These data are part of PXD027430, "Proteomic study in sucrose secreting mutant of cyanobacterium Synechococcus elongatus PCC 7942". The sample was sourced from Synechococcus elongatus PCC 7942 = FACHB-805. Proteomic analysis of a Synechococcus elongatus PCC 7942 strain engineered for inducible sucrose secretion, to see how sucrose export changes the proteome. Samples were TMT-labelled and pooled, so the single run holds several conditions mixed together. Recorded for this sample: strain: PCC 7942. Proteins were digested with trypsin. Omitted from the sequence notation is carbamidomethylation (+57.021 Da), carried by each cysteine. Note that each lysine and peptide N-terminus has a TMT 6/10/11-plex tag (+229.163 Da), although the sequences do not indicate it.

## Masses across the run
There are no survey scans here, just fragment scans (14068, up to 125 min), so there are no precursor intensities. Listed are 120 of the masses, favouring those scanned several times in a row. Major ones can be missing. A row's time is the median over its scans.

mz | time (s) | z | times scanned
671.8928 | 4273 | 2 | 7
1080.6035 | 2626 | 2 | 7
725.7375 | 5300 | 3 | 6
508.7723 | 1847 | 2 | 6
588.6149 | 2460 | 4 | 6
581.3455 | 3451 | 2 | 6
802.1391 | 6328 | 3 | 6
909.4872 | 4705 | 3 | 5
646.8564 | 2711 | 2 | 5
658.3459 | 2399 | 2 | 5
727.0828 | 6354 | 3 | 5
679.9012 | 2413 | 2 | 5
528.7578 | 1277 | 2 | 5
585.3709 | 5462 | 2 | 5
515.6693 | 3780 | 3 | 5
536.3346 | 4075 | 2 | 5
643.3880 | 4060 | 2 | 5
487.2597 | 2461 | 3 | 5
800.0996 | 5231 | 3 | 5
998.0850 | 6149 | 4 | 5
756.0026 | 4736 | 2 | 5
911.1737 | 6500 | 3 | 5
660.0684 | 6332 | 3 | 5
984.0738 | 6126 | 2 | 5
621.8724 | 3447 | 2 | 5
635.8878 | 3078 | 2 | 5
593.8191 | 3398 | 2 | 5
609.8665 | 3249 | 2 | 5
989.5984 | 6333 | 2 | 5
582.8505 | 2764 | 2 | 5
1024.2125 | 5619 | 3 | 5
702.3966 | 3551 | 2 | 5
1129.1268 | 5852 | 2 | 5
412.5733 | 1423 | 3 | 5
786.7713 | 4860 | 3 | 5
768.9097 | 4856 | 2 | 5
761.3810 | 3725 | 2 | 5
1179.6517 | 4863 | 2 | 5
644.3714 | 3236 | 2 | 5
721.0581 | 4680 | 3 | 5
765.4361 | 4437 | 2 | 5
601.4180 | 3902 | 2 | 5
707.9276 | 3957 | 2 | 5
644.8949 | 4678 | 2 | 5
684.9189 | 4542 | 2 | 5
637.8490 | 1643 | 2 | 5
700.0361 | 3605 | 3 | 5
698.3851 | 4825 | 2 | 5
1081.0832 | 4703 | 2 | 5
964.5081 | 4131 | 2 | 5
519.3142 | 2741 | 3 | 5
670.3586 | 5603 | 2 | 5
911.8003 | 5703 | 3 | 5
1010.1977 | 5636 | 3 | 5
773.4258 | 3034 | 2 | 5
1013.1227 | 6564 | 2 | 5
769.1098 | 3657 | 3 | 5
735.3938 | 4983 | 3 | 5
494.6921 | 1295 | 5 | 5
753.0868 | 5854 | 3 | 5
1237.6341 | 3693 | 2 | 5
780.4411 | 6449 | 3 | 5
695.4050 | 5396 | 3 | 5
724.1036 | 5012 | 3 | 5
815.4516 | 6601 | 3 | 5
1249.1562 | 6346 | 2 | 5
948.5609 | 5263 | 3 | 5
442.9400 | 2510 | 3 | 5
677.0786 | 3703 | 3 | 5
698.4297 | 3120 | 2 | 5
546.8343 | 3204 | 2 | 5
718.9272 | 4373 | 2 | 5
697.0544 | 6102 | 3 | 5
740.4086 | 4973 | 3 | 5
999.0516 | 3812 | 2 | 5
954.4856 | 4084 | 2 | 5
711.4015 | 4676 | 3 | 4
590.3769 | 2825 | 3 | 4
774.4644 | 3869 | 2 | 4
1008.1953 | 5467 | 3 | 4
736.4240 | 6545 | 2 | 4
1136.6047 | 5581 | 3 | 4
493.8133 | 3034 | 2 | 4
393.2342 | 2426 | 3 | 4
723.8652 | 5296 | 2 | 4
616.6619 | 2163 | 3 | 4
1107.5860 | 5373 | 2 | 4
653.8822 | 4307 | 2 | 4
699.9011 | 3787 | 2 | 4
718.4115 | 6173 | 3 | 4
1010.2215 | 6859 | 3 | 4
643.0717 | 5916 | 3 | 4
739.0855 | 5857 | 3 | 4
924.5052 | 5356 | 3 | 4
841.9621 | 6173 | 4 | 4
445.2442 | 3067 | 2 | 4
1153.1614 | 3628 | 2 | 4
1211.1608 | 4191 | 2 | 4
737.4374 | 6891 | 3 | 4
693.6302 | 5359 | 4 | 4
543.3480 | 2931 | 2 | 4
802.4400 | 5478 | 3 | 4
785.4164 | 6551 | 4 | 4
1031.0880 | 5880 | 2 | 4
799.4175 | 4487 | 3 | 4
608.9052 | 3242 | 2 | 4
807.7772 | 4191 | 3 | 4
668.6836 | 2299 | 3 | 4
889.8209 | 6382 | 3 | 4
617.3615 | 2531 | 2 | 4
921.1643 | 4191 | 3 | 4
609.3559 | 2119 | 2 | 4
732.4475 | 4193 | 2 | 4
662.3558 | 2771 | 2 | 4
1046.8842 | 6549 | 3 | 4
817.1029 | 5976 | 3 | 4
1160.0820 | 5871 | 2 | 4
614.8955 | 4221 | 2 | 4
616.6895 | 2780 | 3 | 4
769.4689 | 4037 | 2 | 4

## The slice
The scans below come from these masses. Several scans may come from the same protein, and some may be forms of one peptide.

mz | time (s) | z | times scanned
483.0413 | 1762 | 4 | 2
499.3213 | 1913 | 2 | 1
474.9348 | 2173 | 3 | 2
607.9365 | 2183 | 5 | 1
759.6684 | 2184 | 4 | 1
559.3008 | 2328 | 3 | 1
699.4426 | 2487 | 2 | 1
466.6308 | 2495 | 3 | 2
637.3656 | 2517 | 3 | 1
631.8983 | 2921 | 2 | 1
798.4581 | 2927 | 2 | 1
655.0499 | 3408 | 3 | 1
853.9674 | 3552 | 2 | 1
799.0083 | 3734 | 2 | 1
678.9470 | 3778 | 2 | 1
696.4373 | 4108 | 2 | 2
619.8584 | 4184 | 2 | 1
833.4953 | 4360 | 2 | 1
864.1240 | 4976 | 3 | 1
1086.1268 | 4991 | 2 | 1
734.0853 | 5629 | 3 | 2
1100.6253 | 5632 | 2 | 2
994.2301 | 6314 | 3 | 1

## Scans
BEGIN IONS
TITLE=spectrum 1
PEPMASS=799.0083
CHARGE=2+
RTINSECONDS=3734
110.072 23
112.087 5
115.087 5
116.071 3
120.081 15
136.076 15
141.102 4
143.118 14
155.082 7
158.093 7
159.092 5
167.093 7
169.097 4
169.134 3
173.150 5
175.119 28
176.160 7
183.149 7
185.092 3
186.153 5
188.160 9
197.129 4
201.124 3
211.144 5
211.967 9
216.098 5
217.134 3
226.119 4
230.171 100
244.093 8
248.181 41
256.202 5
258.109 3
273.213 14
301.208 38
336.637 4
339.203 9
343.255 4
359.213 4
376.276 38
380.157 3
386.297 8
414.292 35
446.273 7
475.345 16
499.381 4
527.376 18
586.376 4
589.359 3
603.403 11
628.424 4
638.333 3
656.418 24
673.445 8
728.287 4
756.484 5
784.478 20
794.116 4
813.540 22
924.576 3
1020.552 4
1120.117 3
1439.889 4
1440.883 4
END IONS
Peptide: ALLEQPLQVK
Match probability: 99%
Source protein: Carbamoyl phosphate synthase large chain (carB, Q31QC6)
Assigned peaks:
  230.171 intact tag
  273.213 a1
  301.208 b1
  339.203 int. QPL
  376.276 y1
  386.297 a2
  414.292 b2
  475.345 y2
  499.381 a3
  527.376 b3
  586.376 y3-17
  603.403 y3
  628.424 a4
  656.418 b4
  756.484 a5
  784.478 b5
  813.540 y5
  924.576 y6-17

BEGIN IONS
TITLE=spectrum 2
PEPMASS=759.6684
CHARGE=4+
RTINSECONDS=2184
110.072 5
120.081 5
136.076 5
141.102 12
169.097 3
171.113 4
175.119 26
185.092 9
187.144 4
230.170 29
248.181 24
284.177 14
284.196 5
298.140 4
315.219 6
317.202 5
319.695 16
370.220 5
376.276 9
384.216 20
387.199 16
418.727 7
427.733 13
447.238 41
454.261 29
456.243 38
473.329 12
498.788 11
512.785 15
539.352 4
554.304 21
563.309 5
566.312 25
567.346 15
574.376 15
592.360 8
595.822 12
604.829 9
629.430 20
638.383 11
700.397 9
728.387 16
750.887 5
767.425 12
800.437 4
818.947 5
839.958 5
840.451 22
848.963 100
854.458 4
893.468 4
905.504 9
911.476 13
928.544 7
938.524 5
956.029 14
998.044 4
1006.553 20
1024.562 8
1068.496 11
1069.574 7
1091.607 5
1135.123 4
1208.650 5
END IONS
Peptide: SHLAESGLTTIPAESEVRPSDRPK
Match probability: 99%
Source protein: Carbamoyl phosphate synthase large chain (carB, Q31QC6)
Assigned peaks:
  110.072 H immonium
  141.102 int. PA-28
  169.097 int. PA
  171.113 int. GL
  185.092 int. PS
  230.170 intact tag
  284.177 b3^2
  298.140 int. PAE
  315.219 y3^2
  317.202 b1
  319.695 b4^2
  376.276 y1
  384.216 b5^2
  418.727 b6-18^2
  427.733 b6^2
  447.238 b7-18^2
  454.261 b2
  456.243 b7^2
  473.329 y2
  512.785 b8^2
  539.352 a3
  554.304 b9-18^2
  563.309 b9^2
  566.312 y13^3
  567.346 b3
  592.360 y8^2
  604.829 b10-18^2
  629.430 y3
  638.383 b4
  700.397 y10^2
  767.425 b5
  800.437 y12^2
  818.947 b14^2
  839.958 y13-18^2
  840.451 y13-17^2
  848.963 y13^2
  854.458 b6
  893.468 b7-18
  905.504 y14^2
  911.476 b7
  928.544 y6
  956.029 y15^2
  998.044 y16-17^2
  1006.553 y16^2
  1024.562 b8
  1091.607 y18^2
  1135.123 y19^2
  1208.650 b10-18

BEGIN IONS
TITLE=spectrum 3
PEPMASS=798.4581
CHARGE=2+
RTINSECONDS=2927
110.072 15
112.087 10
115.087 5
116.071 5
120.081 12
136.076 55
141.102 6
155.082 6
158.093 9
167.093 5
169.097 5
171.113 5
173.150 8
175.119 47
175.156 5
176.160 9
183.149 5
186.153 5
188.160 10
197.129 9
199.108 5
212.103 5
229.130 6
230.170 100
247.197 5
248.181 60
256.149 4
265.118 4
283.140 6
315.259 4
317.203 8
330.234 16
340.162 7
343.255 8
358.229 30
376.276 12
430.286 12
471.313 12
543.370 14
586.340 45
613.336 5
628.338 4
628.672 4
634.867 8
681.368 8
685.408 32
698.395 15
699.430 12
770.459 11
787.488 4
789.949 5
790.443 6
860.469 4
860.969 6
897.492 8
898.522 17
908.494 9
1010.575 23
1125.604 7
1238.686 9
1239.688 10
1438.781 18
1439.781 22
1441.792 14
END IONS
Peptide: QLDIAQPANGLAR
Match probability: 99%
Source protein: Carbamoyl phosphate synthase large chain (carB, Q31QC6)
Assigned peaks:
  112.087 R-17 immonium
  158.093 y1-17
  175.119 y1
  229.130 y2-17
  230.170 intact tag
  283.140 int. PAN
  330.234 a1
  340.162 int. PANG
  358.229 b1
  471.313 b2
  586.340 b3
  681.368 y7-17
  698.395 y7
  699.430 b4
  770.459 b5
  789.949 precursor-17^2
  790.443 precursor-17^2 13C
  897.492 y9
  898.522 b6
  1010.575 y10
  1125.604 y11
  1238.686 y12
  1239.688 y12 13C

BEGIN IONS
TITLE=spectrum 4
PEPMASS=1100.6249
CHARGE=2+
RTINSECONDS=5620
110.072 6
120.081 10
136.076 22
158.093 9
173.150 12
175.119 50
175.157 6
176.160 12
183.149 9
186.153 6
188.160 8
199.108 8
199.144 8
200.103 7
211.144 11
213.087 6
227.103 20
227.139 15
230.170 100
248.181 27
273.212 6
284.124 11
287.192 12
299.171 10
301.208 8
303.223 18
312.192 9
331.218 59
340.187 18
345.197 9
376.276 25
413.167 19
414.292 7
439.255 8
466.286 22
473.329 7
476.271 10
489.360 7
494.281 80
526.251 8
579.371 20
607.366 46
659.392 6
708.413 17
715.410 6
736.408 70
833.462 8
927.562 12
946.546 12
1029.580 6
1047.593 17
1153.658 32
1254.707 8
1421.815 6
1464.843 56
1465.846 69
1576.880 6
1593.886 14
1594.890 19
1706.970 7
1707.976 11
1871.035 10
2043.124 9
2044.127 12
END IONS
Peptide: TYIEPLTPELVAQVIER
Match probability: 99%
Source protein: Carbamoyl phosphate synthase large chain (carB, Q31QC6)
Assigned peaks:
  136.076 Y immonium
  158.093 y1-17
  175.119 y1
  183.149 int. PL-28
  199.108 int. TP
  200.103 int. AQ
  211.144 int. PL
  227.103 int. EP
  230.170 intact tag
  299.171 int. VAQ
  303.223 a1
  312.192 int. PLT
  331.218 b1
  340.187 int. IEP
  439.255 int. PELV
  466.286 a2
  476.271 b2-18
  494.281 b2
  579.371 a3
  607.366 b3
  708.413 a4
  715.410 y6
  736.408 b4
  833.462 b5
  927.562 y8
  946.546 b6
  1029.580 b7-18
  1047.593 b7
  1153.658 y10
  1254.707 y11
  1464.843 y13
  1465.846 y13 13C
  1593.886 y14
  1594.890 y14 13C
  1706.970 y15
  1707.976 y15 13C

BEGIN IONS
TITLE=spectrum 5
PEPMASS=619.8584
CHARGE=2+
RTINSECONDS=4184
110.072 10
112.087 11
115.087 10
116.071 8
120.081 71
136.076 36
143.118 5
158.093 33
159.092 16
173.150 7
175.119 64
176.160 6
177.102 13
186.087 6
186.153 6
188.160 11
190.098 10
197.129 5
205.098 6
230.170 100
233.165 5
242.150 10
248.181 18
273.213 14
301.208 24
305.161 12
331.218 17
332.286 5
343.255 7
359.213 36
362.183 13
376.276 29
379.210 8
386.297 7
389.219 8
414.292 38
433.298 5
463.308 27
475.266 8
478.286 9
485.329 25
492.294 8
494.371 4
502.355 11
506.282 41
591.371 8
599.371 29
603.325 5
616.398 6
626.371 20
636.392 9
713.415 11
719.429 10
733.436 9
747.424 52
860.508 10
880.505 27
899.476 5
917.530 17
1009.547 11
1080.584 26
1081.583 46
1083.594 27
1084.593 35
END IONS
Peptide: EFLQLGFR
Match probability: 99%
Source protein: Carbamoyl phosphate synthase large chain (carB, Q31QC6)
Assigned peaks:
  112.087 R-17 immonium
  120.081 F immonium
  158.093 y1-17
  175.119 y1
  230.170 intact tag
  305.161 y2-17
  331.218 a1
  359.213 b1
  362.183 y3-17
  379.210 y3
  389.219 int. FLQ
  475.266 y4-17
  478.286 a2
  492.294 y4
  506.282 b2
  591.371 a3
  603.325 y5-17
  719.429 a4
  733.436 y6
  747.424 b4
  860.508 b5
  880.505 y7
  917.530 b6

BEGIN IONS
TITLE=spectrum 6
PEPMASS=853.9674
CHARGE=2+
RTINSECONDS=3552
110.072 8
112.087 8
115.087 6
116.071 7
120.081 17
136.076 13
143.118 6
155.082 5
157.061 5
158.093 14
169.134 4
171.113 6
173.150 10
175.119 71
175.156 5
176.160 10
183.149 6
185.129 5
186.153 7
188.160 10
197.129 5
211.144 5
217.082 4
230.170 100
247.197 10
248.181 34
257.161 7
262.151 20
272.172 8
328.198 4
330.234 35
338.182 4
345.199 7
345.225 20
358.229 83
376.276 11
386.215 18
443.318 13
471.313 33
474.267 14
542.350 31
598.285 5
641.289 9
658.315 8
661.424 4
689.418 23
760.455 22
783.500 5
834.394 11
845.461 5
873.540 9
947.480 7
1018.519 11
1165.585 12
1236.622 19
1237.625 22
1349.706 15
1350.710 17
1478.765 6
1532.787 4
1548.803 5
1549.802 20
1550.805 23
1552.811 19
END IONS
Peptide: QIAFALGSSEEAVR
Match probability: 99%
Source protein: Carbamoyl phosphate synthase large chain (carB, Q31QC6)
Assigned peaks:
  112.087 R-17 immonium
  120.081 F immonium
  143.118 int. LG-28
  158.093 y1-17
  171.113 int. LG
  175.119 y1
  185.129 int. IA
  217.082 int. SE
  230.170 intact tag
  257.161 y2-17
  328.198 y3-17
  330.234 a1
  345.225 y3
  358.229 b1
  443.318 a2
  471.313 b2
  474.267 y4
  542.350 b3
  661.424 a4
  689.418 b4
  760.455 b5
  834.394 y8
  845.461 precursor-17^2
  873.540 b6
  947.480 y9
  1018.519 y10
  1165.585 y11
  1236.622 y12
  1237.625 y12 13C
  1349.706 y13
  1350.710 y13 13C

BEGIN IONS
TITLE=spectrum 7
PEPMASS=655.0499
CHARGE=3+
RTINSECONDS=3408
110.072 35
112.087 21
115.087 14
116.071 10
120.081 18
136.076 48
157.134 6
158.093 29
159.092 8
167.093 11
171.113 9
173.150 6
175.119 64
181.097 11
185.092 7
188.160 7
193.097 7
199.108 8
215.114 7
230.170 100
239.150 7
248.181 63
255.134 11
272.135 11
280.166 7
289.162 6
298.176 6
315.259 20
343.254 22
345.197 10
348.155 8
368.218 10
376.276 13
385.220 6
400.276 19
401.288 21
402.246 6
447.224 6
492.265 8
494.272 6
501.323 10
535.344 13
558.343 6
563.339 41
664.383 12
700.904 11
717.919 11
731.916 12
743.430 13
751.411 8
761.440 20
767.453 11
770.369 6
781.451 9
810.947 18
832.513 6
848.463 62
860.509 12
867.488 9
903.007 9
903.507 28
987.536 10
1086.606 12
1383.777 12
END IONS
Peptide: IGYPTVVRPSYVLGGR
Match probability: 99%
Source protein: Carbamoyl phosphate synthase large chain (carB, Q31QC6)
Assigned peaks:
  112.087 R-17 immonium
  136.076 Y immonium
  158.093 y1-17
  171.113 int. LG
  175.119 y1
  181.097 int. PT-18
  185.092 int. PS
  199.108 int. PT
  215.114 y2-17
  230.170 intact tag
  272.135 y3-17
  280.166 int. PTV-18
  289.162 y3
  298.176 int. PTV
  315.259 a1
  343.254 b1
  348.155 int. PSY
  385.220 y4-17
  400.276 b2
  402.246 y4
  447.224 int. PSYV
  494.272 y9-17^2
  535.344 a3
  558.343 b8^2
  563.339 b3
  664.383 y6
  700.904 y13^2
  731.916 b11^2
  743.430 b5-18
  751.411 y7
  761.440 b5
  781.451 b12^2
  810.947 y15^2
  832.513 a6
  848.463 y8
  860.509 b6
  987.536 y9-17
  1086.606 y10-17
  1383.777 y13-17

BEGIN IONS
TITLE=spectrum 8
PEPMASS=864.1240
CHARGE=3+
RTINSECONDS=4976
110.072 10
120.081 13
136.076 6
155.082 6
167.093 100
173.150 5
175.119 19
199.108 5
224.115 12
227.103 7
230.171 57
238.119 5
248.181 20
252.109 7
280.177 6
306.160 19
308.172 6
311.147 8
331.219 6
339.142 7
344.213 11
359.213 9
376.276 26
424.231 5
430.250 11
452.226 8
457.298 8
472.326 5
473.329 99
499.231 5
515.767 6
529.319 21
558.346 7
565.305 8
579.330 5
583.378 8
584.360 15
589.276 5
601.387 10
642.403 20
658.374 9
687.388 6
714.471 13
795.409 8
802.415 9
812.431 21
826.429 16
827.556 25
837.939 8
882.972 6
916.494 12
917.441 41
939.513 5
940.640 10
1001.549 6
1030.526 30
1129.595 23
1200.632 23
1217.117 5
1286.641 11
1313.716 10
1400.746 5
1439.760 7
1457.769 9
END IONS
Peptide: EAVLPFDRFPGTDTLLGPEMR
Match probability: 99%
Source protein: Carbamoyl phosphate synthase large chain (carB, Q31QC6)
Assigned peaks:
  120.081 F immonium
  175.119 y1
  230.171 intact tag
  306.160 y2
  331.219 a1
  359.213 b1
  430.250 b2
  529.319 b3
  579.330 b8^2
  589.276 y5
  642.403 b4
  795.409 y14^2
  837.939 b13^2
  916.494 y8
  1001.549 b7
  1286.641 y12

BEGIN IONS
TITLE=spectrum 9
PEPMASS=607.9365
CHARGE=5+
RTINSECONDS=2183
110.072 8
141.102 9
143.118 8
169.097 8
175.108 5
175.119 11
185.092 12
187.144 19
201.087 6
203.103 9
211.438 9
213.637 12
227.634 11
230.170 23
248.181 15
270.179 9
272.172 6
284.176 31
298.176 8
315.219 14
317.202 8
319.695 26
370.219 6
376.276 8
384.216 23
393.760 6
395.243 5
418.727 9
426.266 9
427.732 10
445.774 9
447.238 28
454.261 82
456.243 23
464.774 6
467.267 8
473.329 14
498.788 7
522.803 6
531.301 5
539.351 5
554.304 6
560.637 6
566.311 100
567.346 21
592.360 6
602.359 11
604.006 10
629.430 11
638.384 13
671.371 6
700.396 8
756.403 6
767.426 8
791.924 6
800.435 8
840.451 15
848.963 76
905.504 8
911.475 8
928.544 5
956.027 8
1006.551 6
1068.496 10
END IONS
Same neutral mass as scan 2, at another charge and at about the same time. The peaks in common include that scan's y8^2, y10^2, y12^2, y13^2, y13^3, y14^2, y15^2 and y16^2.
Peptide: SHLAESGLTTIPAESEVRPSDRPK
Match probability: 99%
Source protein: Carbamoyl phosphate synthase large chain (carB, Q31QC6)
Assigned peaks:
  110.072 H immonium
  141.102 int. PA-28
  169.097 int. PA
  175.108 int. TT-28
  185.092 int. PS
  201.087 int. AE
  203.103 int. TT
  227.634 b2^2
  230.170 intact tag
  284.176 b3^2
  315.219 y3^2
  317.202 b1
  319.695 b4^2
  376.276 y1
  384.216 b5^2
  395.243 y8^3
  418.727 b6-18^2
  426.266 a2
  427.732 b6^2
  447.238 b7-18^2
  454.261 b2
  456.243 b7^2
  464.774 y6^2
  467.267 y10^3
  473.329 y2
  539.351 a3
  554.304 b9-18^2
  566.311 y13^3
  567.346 b3
  592.360 y8^2
  604.006 y14^3
  629.430 y3
  638.384 b4
  671.371 y16^3
  700.396 y10^2
  756.403 y11-17^2
  767.426 b5
  791.924 y12-17^2
  800.435 y12^2
  840.451 y13-17^2
  848.963 y13^2
  905.504 y14^2
  911.475 b7
  928.544 y6
  956.027 y15^2
  1006.551 y16^2

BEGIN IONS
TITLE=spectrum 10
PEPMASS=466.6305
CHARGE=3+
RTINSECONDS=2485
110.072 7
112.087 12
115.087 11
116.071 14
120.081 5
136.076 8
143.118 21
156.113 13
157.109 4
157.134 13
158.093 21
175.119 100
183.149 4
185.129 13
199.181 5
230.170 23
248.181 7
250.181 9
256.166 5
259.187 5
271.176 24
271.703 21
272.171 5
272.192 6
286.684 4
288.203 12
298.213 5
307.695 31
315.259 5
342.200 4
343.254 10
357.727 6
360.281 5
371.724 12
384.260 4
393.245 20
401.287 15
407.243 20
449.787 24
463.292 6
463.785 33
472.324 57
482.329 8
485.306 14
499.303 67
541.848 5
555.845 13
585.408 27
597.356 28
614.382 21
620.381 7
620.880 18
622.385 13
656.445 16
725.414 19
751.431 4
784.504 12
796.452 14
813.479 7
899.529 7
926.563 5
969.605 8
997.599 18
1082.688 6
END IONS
Peptide: LRDQAIAIIR
Match probability: 99%
Source protein: Carbamoyl phosphate synthase large chain (carB, Q31QC6)
Assigned peaks:
  112.087 R-17 immonium
  157.109 y1-18
  157.134 int. AI-28
  158.093 y1-17
  175.119 y1
  185.129 int. AI
  230.170 intact tag
  250.181 b2^2
  256.166 int. AIA
  271.176 y2-17
  288.203 y2
  298.213 int. IAI
  307.695 b3^2
  315.259 a1
  343.254 b1
  371.724 b4^2
  384.260 y3-17
  401.287 y3
  407.243 b5^2
  463.785 b6^2
  472.324 y4
  482.329 b2-17
  499.303 b7^2
  555.845 b8^2
  585.408 y5
  597.356 b3-17
  614.382 b3
  656.445 y6
  725.414 b4-17
  784.504 y7
  796.452 b5-17
  813.479 b5
  899.529 y8
  926.563 b6
  969.605 a7
  997.599 b7

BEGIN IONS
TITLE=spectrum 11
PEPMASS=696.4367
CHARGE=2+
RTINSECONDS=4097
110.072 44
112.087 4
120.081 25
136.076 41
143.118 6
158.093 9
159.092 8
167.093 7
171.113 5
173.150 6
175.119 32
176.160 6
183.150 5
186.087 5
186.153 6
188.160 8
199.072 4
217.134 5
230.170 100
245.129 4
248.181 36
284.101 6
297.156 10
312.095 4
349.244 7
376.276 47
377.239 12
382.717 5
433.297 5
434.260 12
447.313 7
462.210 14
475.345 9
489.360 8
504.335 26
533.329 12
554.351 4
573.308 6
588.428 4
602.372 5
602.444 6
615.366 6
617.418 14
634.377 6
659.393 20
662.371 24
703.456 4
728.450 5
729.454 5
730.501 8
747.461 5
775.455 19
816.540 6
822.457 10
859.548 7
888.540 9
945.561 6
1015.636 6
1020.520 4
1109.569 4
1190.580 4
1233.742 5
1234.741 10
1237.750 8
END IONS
Peptide: FGVELIGAK
Match probability: 99%
Source protein: Carbamoyl phosphate synthase large chain (carB, Q31QC6)
Assigned peaks:
  120.081 F immonium
  230.170 intact tag
  349.244 a1
  376.276 y1
  377.239 b1
  434.260 b2
  447.313 y2
  504.335 y3
  533.329 b3
  617.418 y4
  634.377 a4
  662.371 b4
  730.501 y5
  747.461 a5
  775.455 b5
  859.548 y6
  888.540 b6
  945.561 b7
  1015.636 y8

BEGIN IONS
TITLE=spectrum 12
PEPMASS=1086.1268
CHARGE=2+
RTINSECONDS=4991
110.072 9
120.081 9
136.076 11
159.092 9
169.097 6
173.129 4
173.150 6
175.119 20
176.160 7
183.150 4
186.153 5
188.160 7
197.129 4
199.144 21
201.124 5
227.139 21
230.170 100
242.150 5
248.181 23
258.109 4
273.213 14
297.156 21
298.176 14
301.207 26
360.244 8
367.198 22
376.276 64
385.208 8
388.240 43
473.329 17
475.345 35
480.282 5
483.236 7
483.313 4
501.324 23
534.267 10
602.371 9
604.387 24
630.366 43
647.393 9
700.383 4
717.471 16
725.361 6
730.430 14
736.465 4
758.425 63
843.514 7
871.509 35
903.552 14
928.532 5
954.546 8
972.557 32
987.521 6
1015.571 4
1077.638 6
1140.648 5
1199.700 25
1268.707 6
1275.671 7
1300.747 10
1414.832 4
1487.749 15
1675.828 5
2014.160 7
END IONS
Peptide: ASIEQITPAQWLEVK
Match probability: 99%
Source protein: Carbamoyl phosphate synthase large chain (carB, Q31QC6)
Assigned peaks:
  159.092 W immonium
  169.097 int. PA
  173.129 int. SI-28
  201.124 int. SI
  230.170 intact tag
  242.150 int. QI
  258.109 int. EQ
  273.213 a1
  297.156 int. PAQ
  301.207 b1
  360.244 a2
  376.276 y1
  388.240 b2
  473.329 a3
  475.345 y2
  483.236 int. PAQW
  483.313 b3-18
  501.324 b3
  602.371 a4
  604.387 y3
  630.366 b4
  717.471 y4
  725.361 int. PAQWLE
  730.430 a5
  758.425 b5
  843.514 a6
  871.509 b6
  903.552 y5
  954.546 b7-18
  972.557 b7
  1140.648 b9
  1199.700 y8
  1268.707 b10
  1300.747 y9

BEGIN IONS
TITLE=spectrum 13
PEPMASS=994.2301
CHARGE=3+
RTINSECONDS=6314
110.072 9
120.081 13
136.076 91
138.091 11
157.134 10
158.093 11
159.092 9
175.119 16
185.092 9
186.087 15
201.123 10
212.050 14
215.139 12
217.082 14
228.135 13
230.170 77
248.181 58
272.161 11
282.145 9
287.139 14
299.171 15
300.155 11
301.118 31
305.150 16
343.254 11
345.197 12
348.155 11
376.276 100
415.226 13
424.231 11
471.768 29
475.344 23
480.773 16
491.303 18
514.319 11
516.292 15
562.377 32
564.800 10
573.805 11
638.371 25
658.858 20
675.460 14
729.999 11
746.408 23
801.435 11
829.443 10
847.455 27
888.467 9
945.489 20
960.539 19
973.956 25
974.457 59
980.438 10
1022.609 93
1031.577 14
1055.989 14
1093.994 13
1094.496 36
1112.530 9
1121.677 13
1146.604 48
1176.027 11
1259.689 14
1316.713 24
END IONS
Peptide: LMSGQTLADLGITSELVPSYLSVK
Match probability: 99%
Source protein: Carbamoyl phosphate synthase large chain (carB, Q31QC6)
Assigned peaks:
  136.076 Y immonium
  230.170 intact tag
  272.161 int. GIT
  300.155 int. LAD
  343.254 b1
  348.155 int. PSY
  376.276 y1
  475.344 y2
  562.377 y3
  675.460 y4
  746.408 b5
  829.443 b6-18
  847.455 b6
  960.539 b7
  1022.609 y7
  1031.577 b8
  1121.677 y8
  1146.604 b9
  1259.689 b10
  1316.713 b11

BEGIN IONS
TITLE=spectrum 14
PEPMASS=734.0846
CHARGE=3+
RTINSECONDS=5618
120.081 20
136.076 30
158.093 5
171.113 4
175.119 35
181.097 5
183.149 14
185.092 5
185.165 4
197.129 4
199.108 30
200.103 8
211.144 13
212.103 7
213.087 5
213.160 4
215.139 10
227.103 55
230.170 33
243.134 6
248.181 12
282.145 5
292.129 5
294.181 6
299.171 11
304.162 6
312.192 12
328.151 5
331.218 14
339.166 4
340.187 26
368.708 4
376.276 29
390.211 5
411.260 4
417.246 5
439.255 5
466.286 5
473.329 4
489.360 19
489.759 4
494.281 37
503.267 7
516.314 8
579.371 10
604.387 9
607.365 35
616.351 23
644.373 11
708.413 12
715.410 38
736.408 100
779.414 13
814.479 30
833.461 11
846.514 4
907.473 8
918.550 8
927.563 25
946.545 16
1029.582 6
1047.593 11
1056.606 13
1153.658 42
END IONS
The same neutral mass as scan 4, in a different charge state and at about the same time. Recurring here: scan 4's b4, b5, b6, b7, y1, y6, y8 and y10.
Peptide: TYIEPLTPELVAQVIER
Match probability: 99%
Source protein: Carbamoyl phosphate synthase large chain (carB, Q31QC6)
Assigned peaks:
  136.076 Y immonium
  158.093 y1-17
  171.113 int. VA
  175.119 y1
  181.097 int. TP-18
  183.149 int. PL-28
  185.165 int. LV-28
  197.129 int. LT-18
  199.108 int. TP
  200.103 int. AQ
  211.144 int. PL
  213.160 int. LV
  215.139 int. LT
  227.103 int. EP
  230.170 intact tag
  243.134 int. IE
  294.181 int. PLT-18
  299.171 int. VAQ
  304.162 y2
  312.192 int. PLT
  328.151 int. TPE
  331.218 b1
  340.187 int. IEP
  417.246 y3
  439.255 int. PELV
  466.286 a2
  494.281 b2
  516.314 y4
  579.371 a3
  607.365 b3
  644.373 y5
  708.413 a4
  715.410 y6
  736.408 b4
  814.479 y7
  833.461 b5
  918.550 a6
  927.563 y8
  946.545 b6
  1029.582 b7-18
  1047.593 b7
  1056.606 y9
  1153.658 y10

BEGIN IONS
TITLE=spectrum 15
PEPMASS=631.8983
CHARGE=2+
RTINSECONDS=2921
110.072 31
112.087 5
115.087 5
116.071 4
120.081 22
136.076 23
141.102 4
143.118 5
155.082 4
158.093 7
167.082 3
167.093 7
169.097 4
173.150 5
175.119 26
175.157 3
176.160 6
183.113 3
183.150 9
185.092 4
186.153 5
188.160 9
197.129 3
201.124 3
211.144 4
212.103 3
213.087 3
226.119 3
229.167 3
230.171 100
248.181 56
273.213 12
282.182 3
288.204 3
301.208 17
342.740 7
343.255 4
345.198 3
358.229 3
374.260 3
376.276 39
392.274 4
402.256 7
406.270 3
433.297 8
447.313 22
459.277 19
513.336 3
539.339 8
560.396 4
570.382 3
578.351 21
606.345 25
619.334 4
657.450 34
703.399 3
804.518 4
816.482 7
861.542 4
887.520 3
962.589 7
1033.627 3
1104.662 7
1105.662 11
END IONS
Peptide: ATGFPIAK
Match probability: 99%
Source protein: Carbamoyl phosphate synthase large chain (carB, Q31QC6)
Assigned peaks:
  120.081 F immonium
  230.171 intact tag
  273.213 a1
  282.182 int. PIA
  301.208 b1
  374.260 a2
  376.276 y1
  402.256 b2
  447.313 y2
  459.277 b3
  560.396 y3
  578.351 a4
  606.345 b4
  657.450 y4
  703.399 b5
  804.518 y5
  816.482 b6
  861.542 y6
  887.520 b7
  962.589 y7

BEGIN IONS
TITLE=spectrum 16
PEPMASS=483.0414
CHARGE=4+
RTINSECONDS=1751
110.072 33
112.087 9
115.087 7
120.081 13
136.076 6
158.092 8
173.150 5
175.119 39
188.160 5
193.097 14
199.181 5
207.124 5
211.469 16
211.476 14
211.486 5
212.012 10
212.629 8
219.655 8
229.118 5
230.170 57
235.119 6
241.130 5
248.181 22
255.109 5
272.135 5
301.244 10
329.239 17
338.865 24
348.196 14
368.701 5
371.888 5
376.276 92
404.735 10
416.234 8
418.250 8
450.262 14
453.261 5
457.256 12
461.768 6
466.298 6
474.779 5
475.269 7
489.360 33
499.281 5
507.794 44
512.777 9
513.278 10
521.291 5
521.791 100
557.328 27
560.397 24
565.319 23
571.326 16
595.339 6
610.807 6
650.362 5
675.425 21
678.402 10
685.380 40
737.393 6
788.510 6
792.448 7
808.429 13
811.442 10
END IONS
Peptide: VHEGRPHVLDALK
Match probability: 99%
Source protein: Carbamoyl phosphate synthase large chain (carB, Q31QC6)
Assigned peaks:
  110.072 H immonium
  112.087 R-17 immonium
  207.124 int. PH-28
  229.118 int. LD
  230.170 intact tag
  235.119 int. PH
  301.244 a1
  329.239 b1
  348.196 b7^3
  376.276 y1
  404.735 b5^2
  453.261 b6^2
  457.256 b10^3
  466.298 b2
  489.360 y2
  513.278 b7-17^2
  521.791 b7^2
  560.397 y3
  571.326 b8^2
  595.339 b3
  675.425 y4
  685.380 b10^2
  788.510 y5
  792.448 y12-17^2

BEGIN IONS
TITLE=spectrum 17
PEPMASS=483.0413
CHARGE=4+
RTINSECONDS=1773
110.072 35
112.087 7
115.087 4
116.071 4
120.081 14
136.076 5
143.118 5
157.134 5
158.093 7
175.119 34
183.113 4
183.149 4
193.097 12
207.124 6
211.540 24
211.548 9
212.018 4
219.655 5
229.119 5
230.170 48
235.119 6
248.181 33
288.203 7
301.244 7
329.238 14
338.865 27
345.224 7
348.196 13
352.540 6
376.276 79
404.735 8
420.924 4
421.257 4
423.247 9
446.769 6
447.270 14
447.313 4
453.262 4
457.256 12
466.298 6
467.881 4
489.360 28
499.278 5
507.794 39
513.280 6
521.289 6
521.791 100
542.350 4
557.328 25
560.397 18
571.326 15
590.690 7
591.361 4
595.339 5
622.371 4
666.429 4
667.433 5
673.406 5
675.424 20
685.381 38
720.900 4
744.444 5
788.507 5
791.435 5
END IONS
Same precursor as scan 16 and at about the same time. Shared peaks include that scan's b8^2, b10^2, b10^3, y1, y2, y3, y4 and y5.
Peptide: VHEGRPHVLDALK
Match probability: 99%
Source protein: Carbamoyl phosphate synthase large chain (carB, Q31QC6)
Assigned peaks:
  110.072 H immonium
  112.087 R-17 immonium
  207.124 int. PH-28
  229.119 int. LD
  230.170 intact tag
  235.119 int. PH
  301.244 a1
  329.238 b1
  348.196 b7^3
  376.276 y1
  404.735 b5^2
  447.270 int. PHVL
  453.262 b6^2
  457.256 b10^3
  466.298 b2
  489.360 y2
  513.280 b7-17^2
  521.791 b7^2
  560.397 y3
  571.326 b8^2
  595.339 b3
  675.424 y4
  685.381 b10^2
  720.900 b11^2
  788.507 y5
  791.435 b5-17

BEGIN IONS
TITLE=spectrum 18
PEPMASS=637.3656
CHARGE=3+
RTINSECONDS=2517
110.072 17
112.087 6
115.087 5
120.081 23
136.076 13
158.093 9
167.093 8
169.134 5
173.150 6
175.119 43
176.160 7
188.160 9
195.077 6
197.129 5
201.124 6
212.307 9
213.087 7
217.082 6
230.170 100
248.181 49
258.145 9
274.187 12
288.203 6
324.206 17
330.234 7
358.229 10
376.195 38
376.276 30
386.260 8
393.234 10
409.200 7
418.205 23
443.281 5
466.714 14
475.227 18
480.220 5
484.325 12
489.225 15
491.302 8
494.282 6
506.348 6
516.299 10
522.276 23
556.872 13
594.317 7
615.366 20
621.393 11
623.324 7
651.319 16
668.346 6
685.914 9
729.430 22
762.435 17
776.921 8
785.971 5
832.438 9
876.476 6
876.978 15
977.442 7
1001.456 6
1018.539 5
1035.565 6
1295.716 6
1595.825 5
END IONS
Peptide: QGTVFISVSDRDK
Match probability: 99%
Source protein: Carbamoyl phosphate synthase large chain (carB, Q31QC6)
Assigned peaks:
  112.087 R-17 immonium
  120.081 F immonium
  230.170 intact tag
  258.145 int. GTV
  324.206 y3^2
  330.234 a1
  358.229 b1
  376.276 y1
  491.302 y2
  516.299 b3
  615.366 b4
  762.435 b5
  832.438 y5-17
  1018.539 y7-17
  1035.565 y7
  1295.716 y9

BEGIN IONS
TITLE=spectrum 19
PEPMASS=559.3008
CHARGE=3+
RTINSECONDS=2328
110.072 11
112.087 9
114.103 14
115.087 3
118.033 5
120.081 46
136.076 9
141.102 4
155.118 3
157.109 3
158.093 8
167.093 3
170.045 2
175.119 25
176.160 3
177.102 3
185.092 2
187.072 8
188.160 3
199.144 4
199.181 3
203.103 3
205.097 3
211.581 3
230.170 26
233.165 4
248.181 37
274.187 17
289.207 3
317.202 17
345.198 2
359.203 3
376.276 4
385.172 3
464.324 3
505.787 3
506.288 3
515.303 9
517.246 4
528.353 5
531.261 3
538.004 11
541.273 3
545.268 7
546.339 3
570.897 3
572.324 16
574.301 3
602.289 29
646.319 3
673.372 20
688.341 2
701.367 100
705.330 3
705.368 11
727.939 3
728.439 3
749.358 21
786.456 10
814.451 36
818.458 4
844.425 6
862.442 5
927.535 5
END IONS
Peptide: DEQVIYLEANPR
Match probability: 55%
Other possibilities: DEQVYILEANPR 15%; anything else 30%
Two adjacent residues could be the other way round.
Assigned peaks, taking the likeliest candidate:
  112.087 R-17 immonium
  136.076 Y immonium
  157.109 y1-18
  158.093 y1-17
  175.119 y1
  230.170 intact tag
  317.202 a1
  345.198 b1
  574.301 a3
  673.372 a4
  701.367 b4
  786.456 a5
  814.451 b5
  844.425 y7-18
  862.442 y7

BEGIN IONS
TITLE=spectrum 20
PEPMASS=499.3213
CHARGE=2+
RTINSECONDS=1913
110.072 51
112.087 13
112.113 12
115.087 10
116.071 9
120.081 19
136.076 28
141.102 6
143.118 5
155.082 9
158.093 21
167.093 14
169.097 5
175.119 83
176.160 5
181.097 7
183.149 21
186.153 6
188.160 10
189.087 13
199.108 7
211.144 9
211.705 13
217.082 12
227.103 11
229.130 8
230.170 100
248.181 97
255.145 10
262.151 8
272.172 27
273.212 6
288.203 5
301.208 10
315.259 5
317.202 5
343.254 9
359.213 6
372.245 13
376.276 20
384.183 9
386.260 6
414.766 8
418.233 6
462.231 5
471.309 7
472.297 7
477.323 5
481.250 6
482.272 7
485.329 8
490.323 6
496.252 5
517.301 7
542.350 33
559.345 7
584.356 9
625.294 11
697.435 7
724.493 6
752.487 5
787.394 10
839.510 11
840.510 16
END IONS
Peptide: AAIGPIAR
Match probability: 98%
Source protein: Carbamoyl phosphate synthase large chain (carB, Q31QC6)
Assigned peaks:
  112.087 R-17 immonium
  158.093 y1-17
  175.119 y1
  229.130 y2-17
  230.170 intact tag
  273.212 a1
  301.208 b1
  372.245 b2
  485.329 b3
  542.350 b4
  697.435 y7
  724.493 a6
  752.487 b6

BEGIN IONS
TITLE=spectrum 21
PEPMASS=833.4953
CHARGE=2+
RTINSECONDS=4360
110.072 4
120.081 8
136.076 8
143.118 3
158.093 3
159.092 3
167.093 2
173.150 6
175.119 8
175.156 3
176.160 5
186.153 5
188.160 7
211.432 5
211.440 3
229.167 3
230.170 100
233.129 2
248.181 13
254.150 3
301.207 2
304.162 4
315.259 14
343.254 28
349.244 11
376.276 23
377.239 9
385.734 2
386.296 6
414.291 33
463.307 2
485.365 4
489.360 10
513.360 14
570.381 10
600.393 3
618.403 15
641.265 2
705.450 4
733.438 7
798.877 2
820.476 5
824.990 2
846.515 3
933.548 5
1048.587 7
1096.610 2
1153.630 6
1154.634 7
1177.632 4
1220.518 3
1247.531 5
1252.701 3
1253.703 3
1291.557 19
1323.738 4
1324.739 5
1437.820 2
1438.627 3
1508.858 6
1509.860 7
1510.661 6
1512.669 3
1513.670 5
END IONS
Peptide: LAVGYSLDELK
Match probability: 99%
Source protein: Carbamoyl phosphate synthase large chain (carB, Q31QC6)
Assigned peaks:
  136.076 Y immonium
  230.170 intact tag
  315.259 a1
  343.254 b1
  376.276 y1
  386.296 a2
  414.291 b2
  485.365 a3
  489.360 y2
  513.360 b3
  570.381 b4
  600.393 y3-18
  618.403 y3
  705.450 a5
  733.438 b5
  820.476 b6
  846.515 y5
  1048.587 b8
  1096.610 y7
  1153.630 y8
  1154.634 y8 13C
  1177.632 b9
  1252.701 y9
  1253.703 y9 13C
  1323.738 y10
  1324.739 y10 13C

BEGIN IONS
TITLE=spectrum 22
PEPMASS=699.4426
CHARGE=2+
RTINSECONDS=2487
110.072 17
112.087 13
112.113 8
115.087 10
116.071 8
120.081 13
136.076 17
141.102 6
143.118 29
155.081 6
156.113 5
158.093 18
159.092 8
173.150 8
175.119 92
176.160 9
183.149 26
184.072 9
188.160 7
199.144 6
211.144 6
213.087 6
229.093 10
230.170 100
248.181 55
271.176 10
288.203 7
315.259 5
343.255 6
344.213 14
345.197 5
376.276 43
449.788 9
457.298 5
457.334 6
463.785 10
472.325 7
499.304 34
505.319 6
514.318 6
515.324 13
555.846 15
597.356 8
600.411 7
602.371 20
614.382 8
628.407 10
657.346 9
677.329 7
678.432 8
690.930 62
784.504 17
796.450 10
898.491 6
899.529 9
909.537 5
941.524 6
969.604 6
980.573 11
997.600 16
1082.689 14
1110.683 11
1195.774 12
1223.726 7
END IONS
Same neutral mass as scan 10, at another charge and at about the same time. Recurring here: that scan's b7, b7^2, b8^2, y1, y2, y4, y7 and y8.
Peptide: LRDQAIAIIR
Match probability: 99%
Source protein: Carbamoyl phosphate synthase large chain (carB, Q31QC6)
Assigned peaks:
  112.087 R-17 immonium
  158.093 y1-17
  175.119 y1
  230.170 intact tag
  271.176 y2-17
  288.203 y2
  315.259 a1
  343.255 b1
  463.785 b6^2
  472.325 y4
  499.304 b7^2
  555.846 b8^2
  597.356 b3-17
  614.382 b3
  690.930 precursor-17^2
  784.504 y7
  796.450 b5-17
  899.529 y8
  909.537 b6-17
  969.604 a7
  980.573 b7-17
  997.600 b7
  1082.689 a8
  1110.683 b8

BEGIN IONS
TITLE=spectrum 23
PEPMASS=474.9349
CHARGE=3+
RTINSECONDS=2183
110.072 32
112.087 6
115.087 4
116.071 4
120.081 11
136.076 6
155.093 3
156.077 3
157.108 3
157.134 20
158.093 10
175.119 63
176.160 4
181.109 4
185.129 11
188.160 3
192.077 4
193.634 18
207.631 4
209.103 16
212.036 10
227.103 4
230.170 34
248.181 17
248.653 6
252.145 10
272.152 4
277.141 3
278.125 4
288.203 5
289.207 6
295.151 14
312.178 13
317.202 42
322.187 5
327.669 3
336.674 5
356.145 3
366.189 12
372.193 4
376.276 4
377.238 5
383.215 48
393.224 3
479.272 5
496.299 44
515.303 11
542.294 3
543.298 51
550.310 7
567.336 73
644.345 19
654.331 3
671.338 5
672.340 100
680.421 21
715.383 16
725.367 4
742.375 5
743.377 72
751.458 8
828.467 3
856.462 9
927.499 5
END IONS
Peptide: SPEEALAIAHR
Match probability: 99%
Source protein: Carbamoyl phosphate synthase large chain (carB, Q31QC6)
Assigned peaks:
  110.072 H immonium
  112.087 R-17 immonium
  157.108 y1-18
  157.134 int. AL-28
  158.093 y1-17
  175.119 y1
  181.109 int. AH-28
  185.129 int. AL
  209.103 int. AH
  227.103 int. PE
  230.170 intact tag
  248.653 y4^2
  289.207 a1
  295.151 y2-17
  312.178 y2
  317.202 b1
  322.187 int. IAH
  356.145 int. PEE
  366.189 y3-17
  383.215 y3
  393.224 int. AIAH
  479.272 y4-17
  496.299 y4
  515.303 a3
  543.298 b3
  550.310 y5-17
  567.336 y5
  644.345 a4
  654.331 b4-18
  672.340 b4
  680.421 y6
  715.383 a5
  725.367 b5-18
  743.377 b5
  751.458 y7
  828.467 a6
  856.462 b6
  927.499 b7

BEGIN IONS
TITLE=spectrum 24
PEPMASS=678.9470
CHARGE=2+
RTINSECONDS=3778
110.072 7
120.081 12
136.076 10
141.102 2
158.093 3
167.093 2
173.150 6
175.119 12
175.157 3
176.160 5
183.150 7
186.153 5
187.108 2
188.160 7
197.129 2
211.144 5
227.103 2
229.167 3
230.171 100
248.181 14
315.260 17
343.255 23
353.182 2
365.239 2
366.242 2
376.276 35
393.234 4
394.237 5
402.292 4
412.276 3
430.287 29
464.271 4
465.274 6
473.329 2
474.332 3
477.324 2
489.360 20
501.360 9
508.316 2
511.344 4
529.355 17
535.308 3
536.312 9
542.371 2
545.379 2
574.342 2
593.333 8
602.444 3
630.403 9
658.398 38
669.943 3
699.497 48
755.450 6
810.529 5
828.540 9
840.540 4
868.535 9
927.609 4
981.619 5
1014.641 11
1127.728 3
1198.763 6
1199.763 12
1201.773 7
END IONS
Peptide: LSVEPILK
Match probability: 99%
Source protein: Carbamoyl phosphate synthase large chain (carB, Q31QC6)
Assigned peaks:
  183.150 int. PI-28
  187.108 int. SV
  211.144 int. PI
  227.103 int. EP
  230.171 intact tag
  315.260 a1
  343.255 b1
  376.276 y1
  402.292 a2
  412.276 b2-18
  430.287 b2
  489.360 y2
  501.360 a3
  511.344 b3-18
  529.355 b3
  602.444 y3
  630.403 a4
  658.398 b4
  669.943 precursor-18^2
  699.497 y4
  755.450 b5
  810.529 y5-18
  828.540 y5
  840.540 a6
  868.535 b6
  927.609 y6
  981.619 b7
  1014.641 y7

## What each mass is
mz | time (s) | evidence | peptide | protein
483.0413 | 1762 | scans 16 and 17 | VHEGRPHVLDALK | carB
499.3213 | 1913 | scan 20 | AAIGPIAR | carB
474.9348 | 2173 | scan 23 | SPEEALAIAHR | carB
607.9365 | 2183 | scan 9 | SHLAESGLTTIPAESEVRPSDRPK | carB
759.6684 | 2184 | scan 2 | SHLAESGLTTIPAESEVRPSDRPK | carB
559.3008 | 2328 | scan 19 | DEQVIYLEANPR (uncertain) | -
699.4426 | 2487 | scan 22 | LRDQAIAIIR | carB
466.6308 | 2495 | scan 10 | LRDQAIAIIR | carB
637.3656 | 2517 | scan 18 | QGTVFISVSDRDK | carB
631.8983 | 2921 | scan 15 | ATGFPIAK | carB
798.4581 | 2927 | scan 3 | QLDIAQPANGLAR | carB
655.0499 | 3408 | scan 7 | IGYPTVVRPSYVLGGR | carB
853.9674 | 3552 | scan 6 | QIAFALGSSEEAVR | carB
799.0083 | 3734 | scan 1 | ALLEQPLQVK | carB
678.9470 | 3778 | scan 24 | LSVEPILK | carB
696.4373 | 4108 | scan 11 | FGVELIGAK | carB
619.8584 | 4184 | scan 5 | EFLQLGFR | carB
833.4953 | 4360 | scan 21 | LAVGYSLDELK | carB
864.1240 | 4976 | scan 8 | EAVLPFDRFPGTDTLLGPEMR | carB
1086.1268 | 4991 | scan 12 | ASIEQITPAQWLEVK | carB
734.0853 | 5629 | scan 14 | TYIEPLTPELVAQVIER | carB
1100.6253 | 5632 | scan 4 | TYIEPLTPELVAQVIER | carB
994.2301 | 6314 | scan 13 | LMSGQTLADLGITSELVPSYLSVK | carB

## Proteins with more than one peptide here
- Scans 1, 2, 3, 4, 5, 6, 7, 8, 9, 10, 11, 12, 13, 14, 15, 16, 17, 18, 20, 21, 22, 23 and 24: 19 peptides of Carbamoyl phosphate synthase large chain (carB, Q31QC6). These scans cover residues 64-80, 111-119, 265-274, 315-322, 327-337, 478-492, 500-513, 551-574, 706-745, 891-935, 965-993, 1009-1029 and 1079-1088 of its 1097 residues.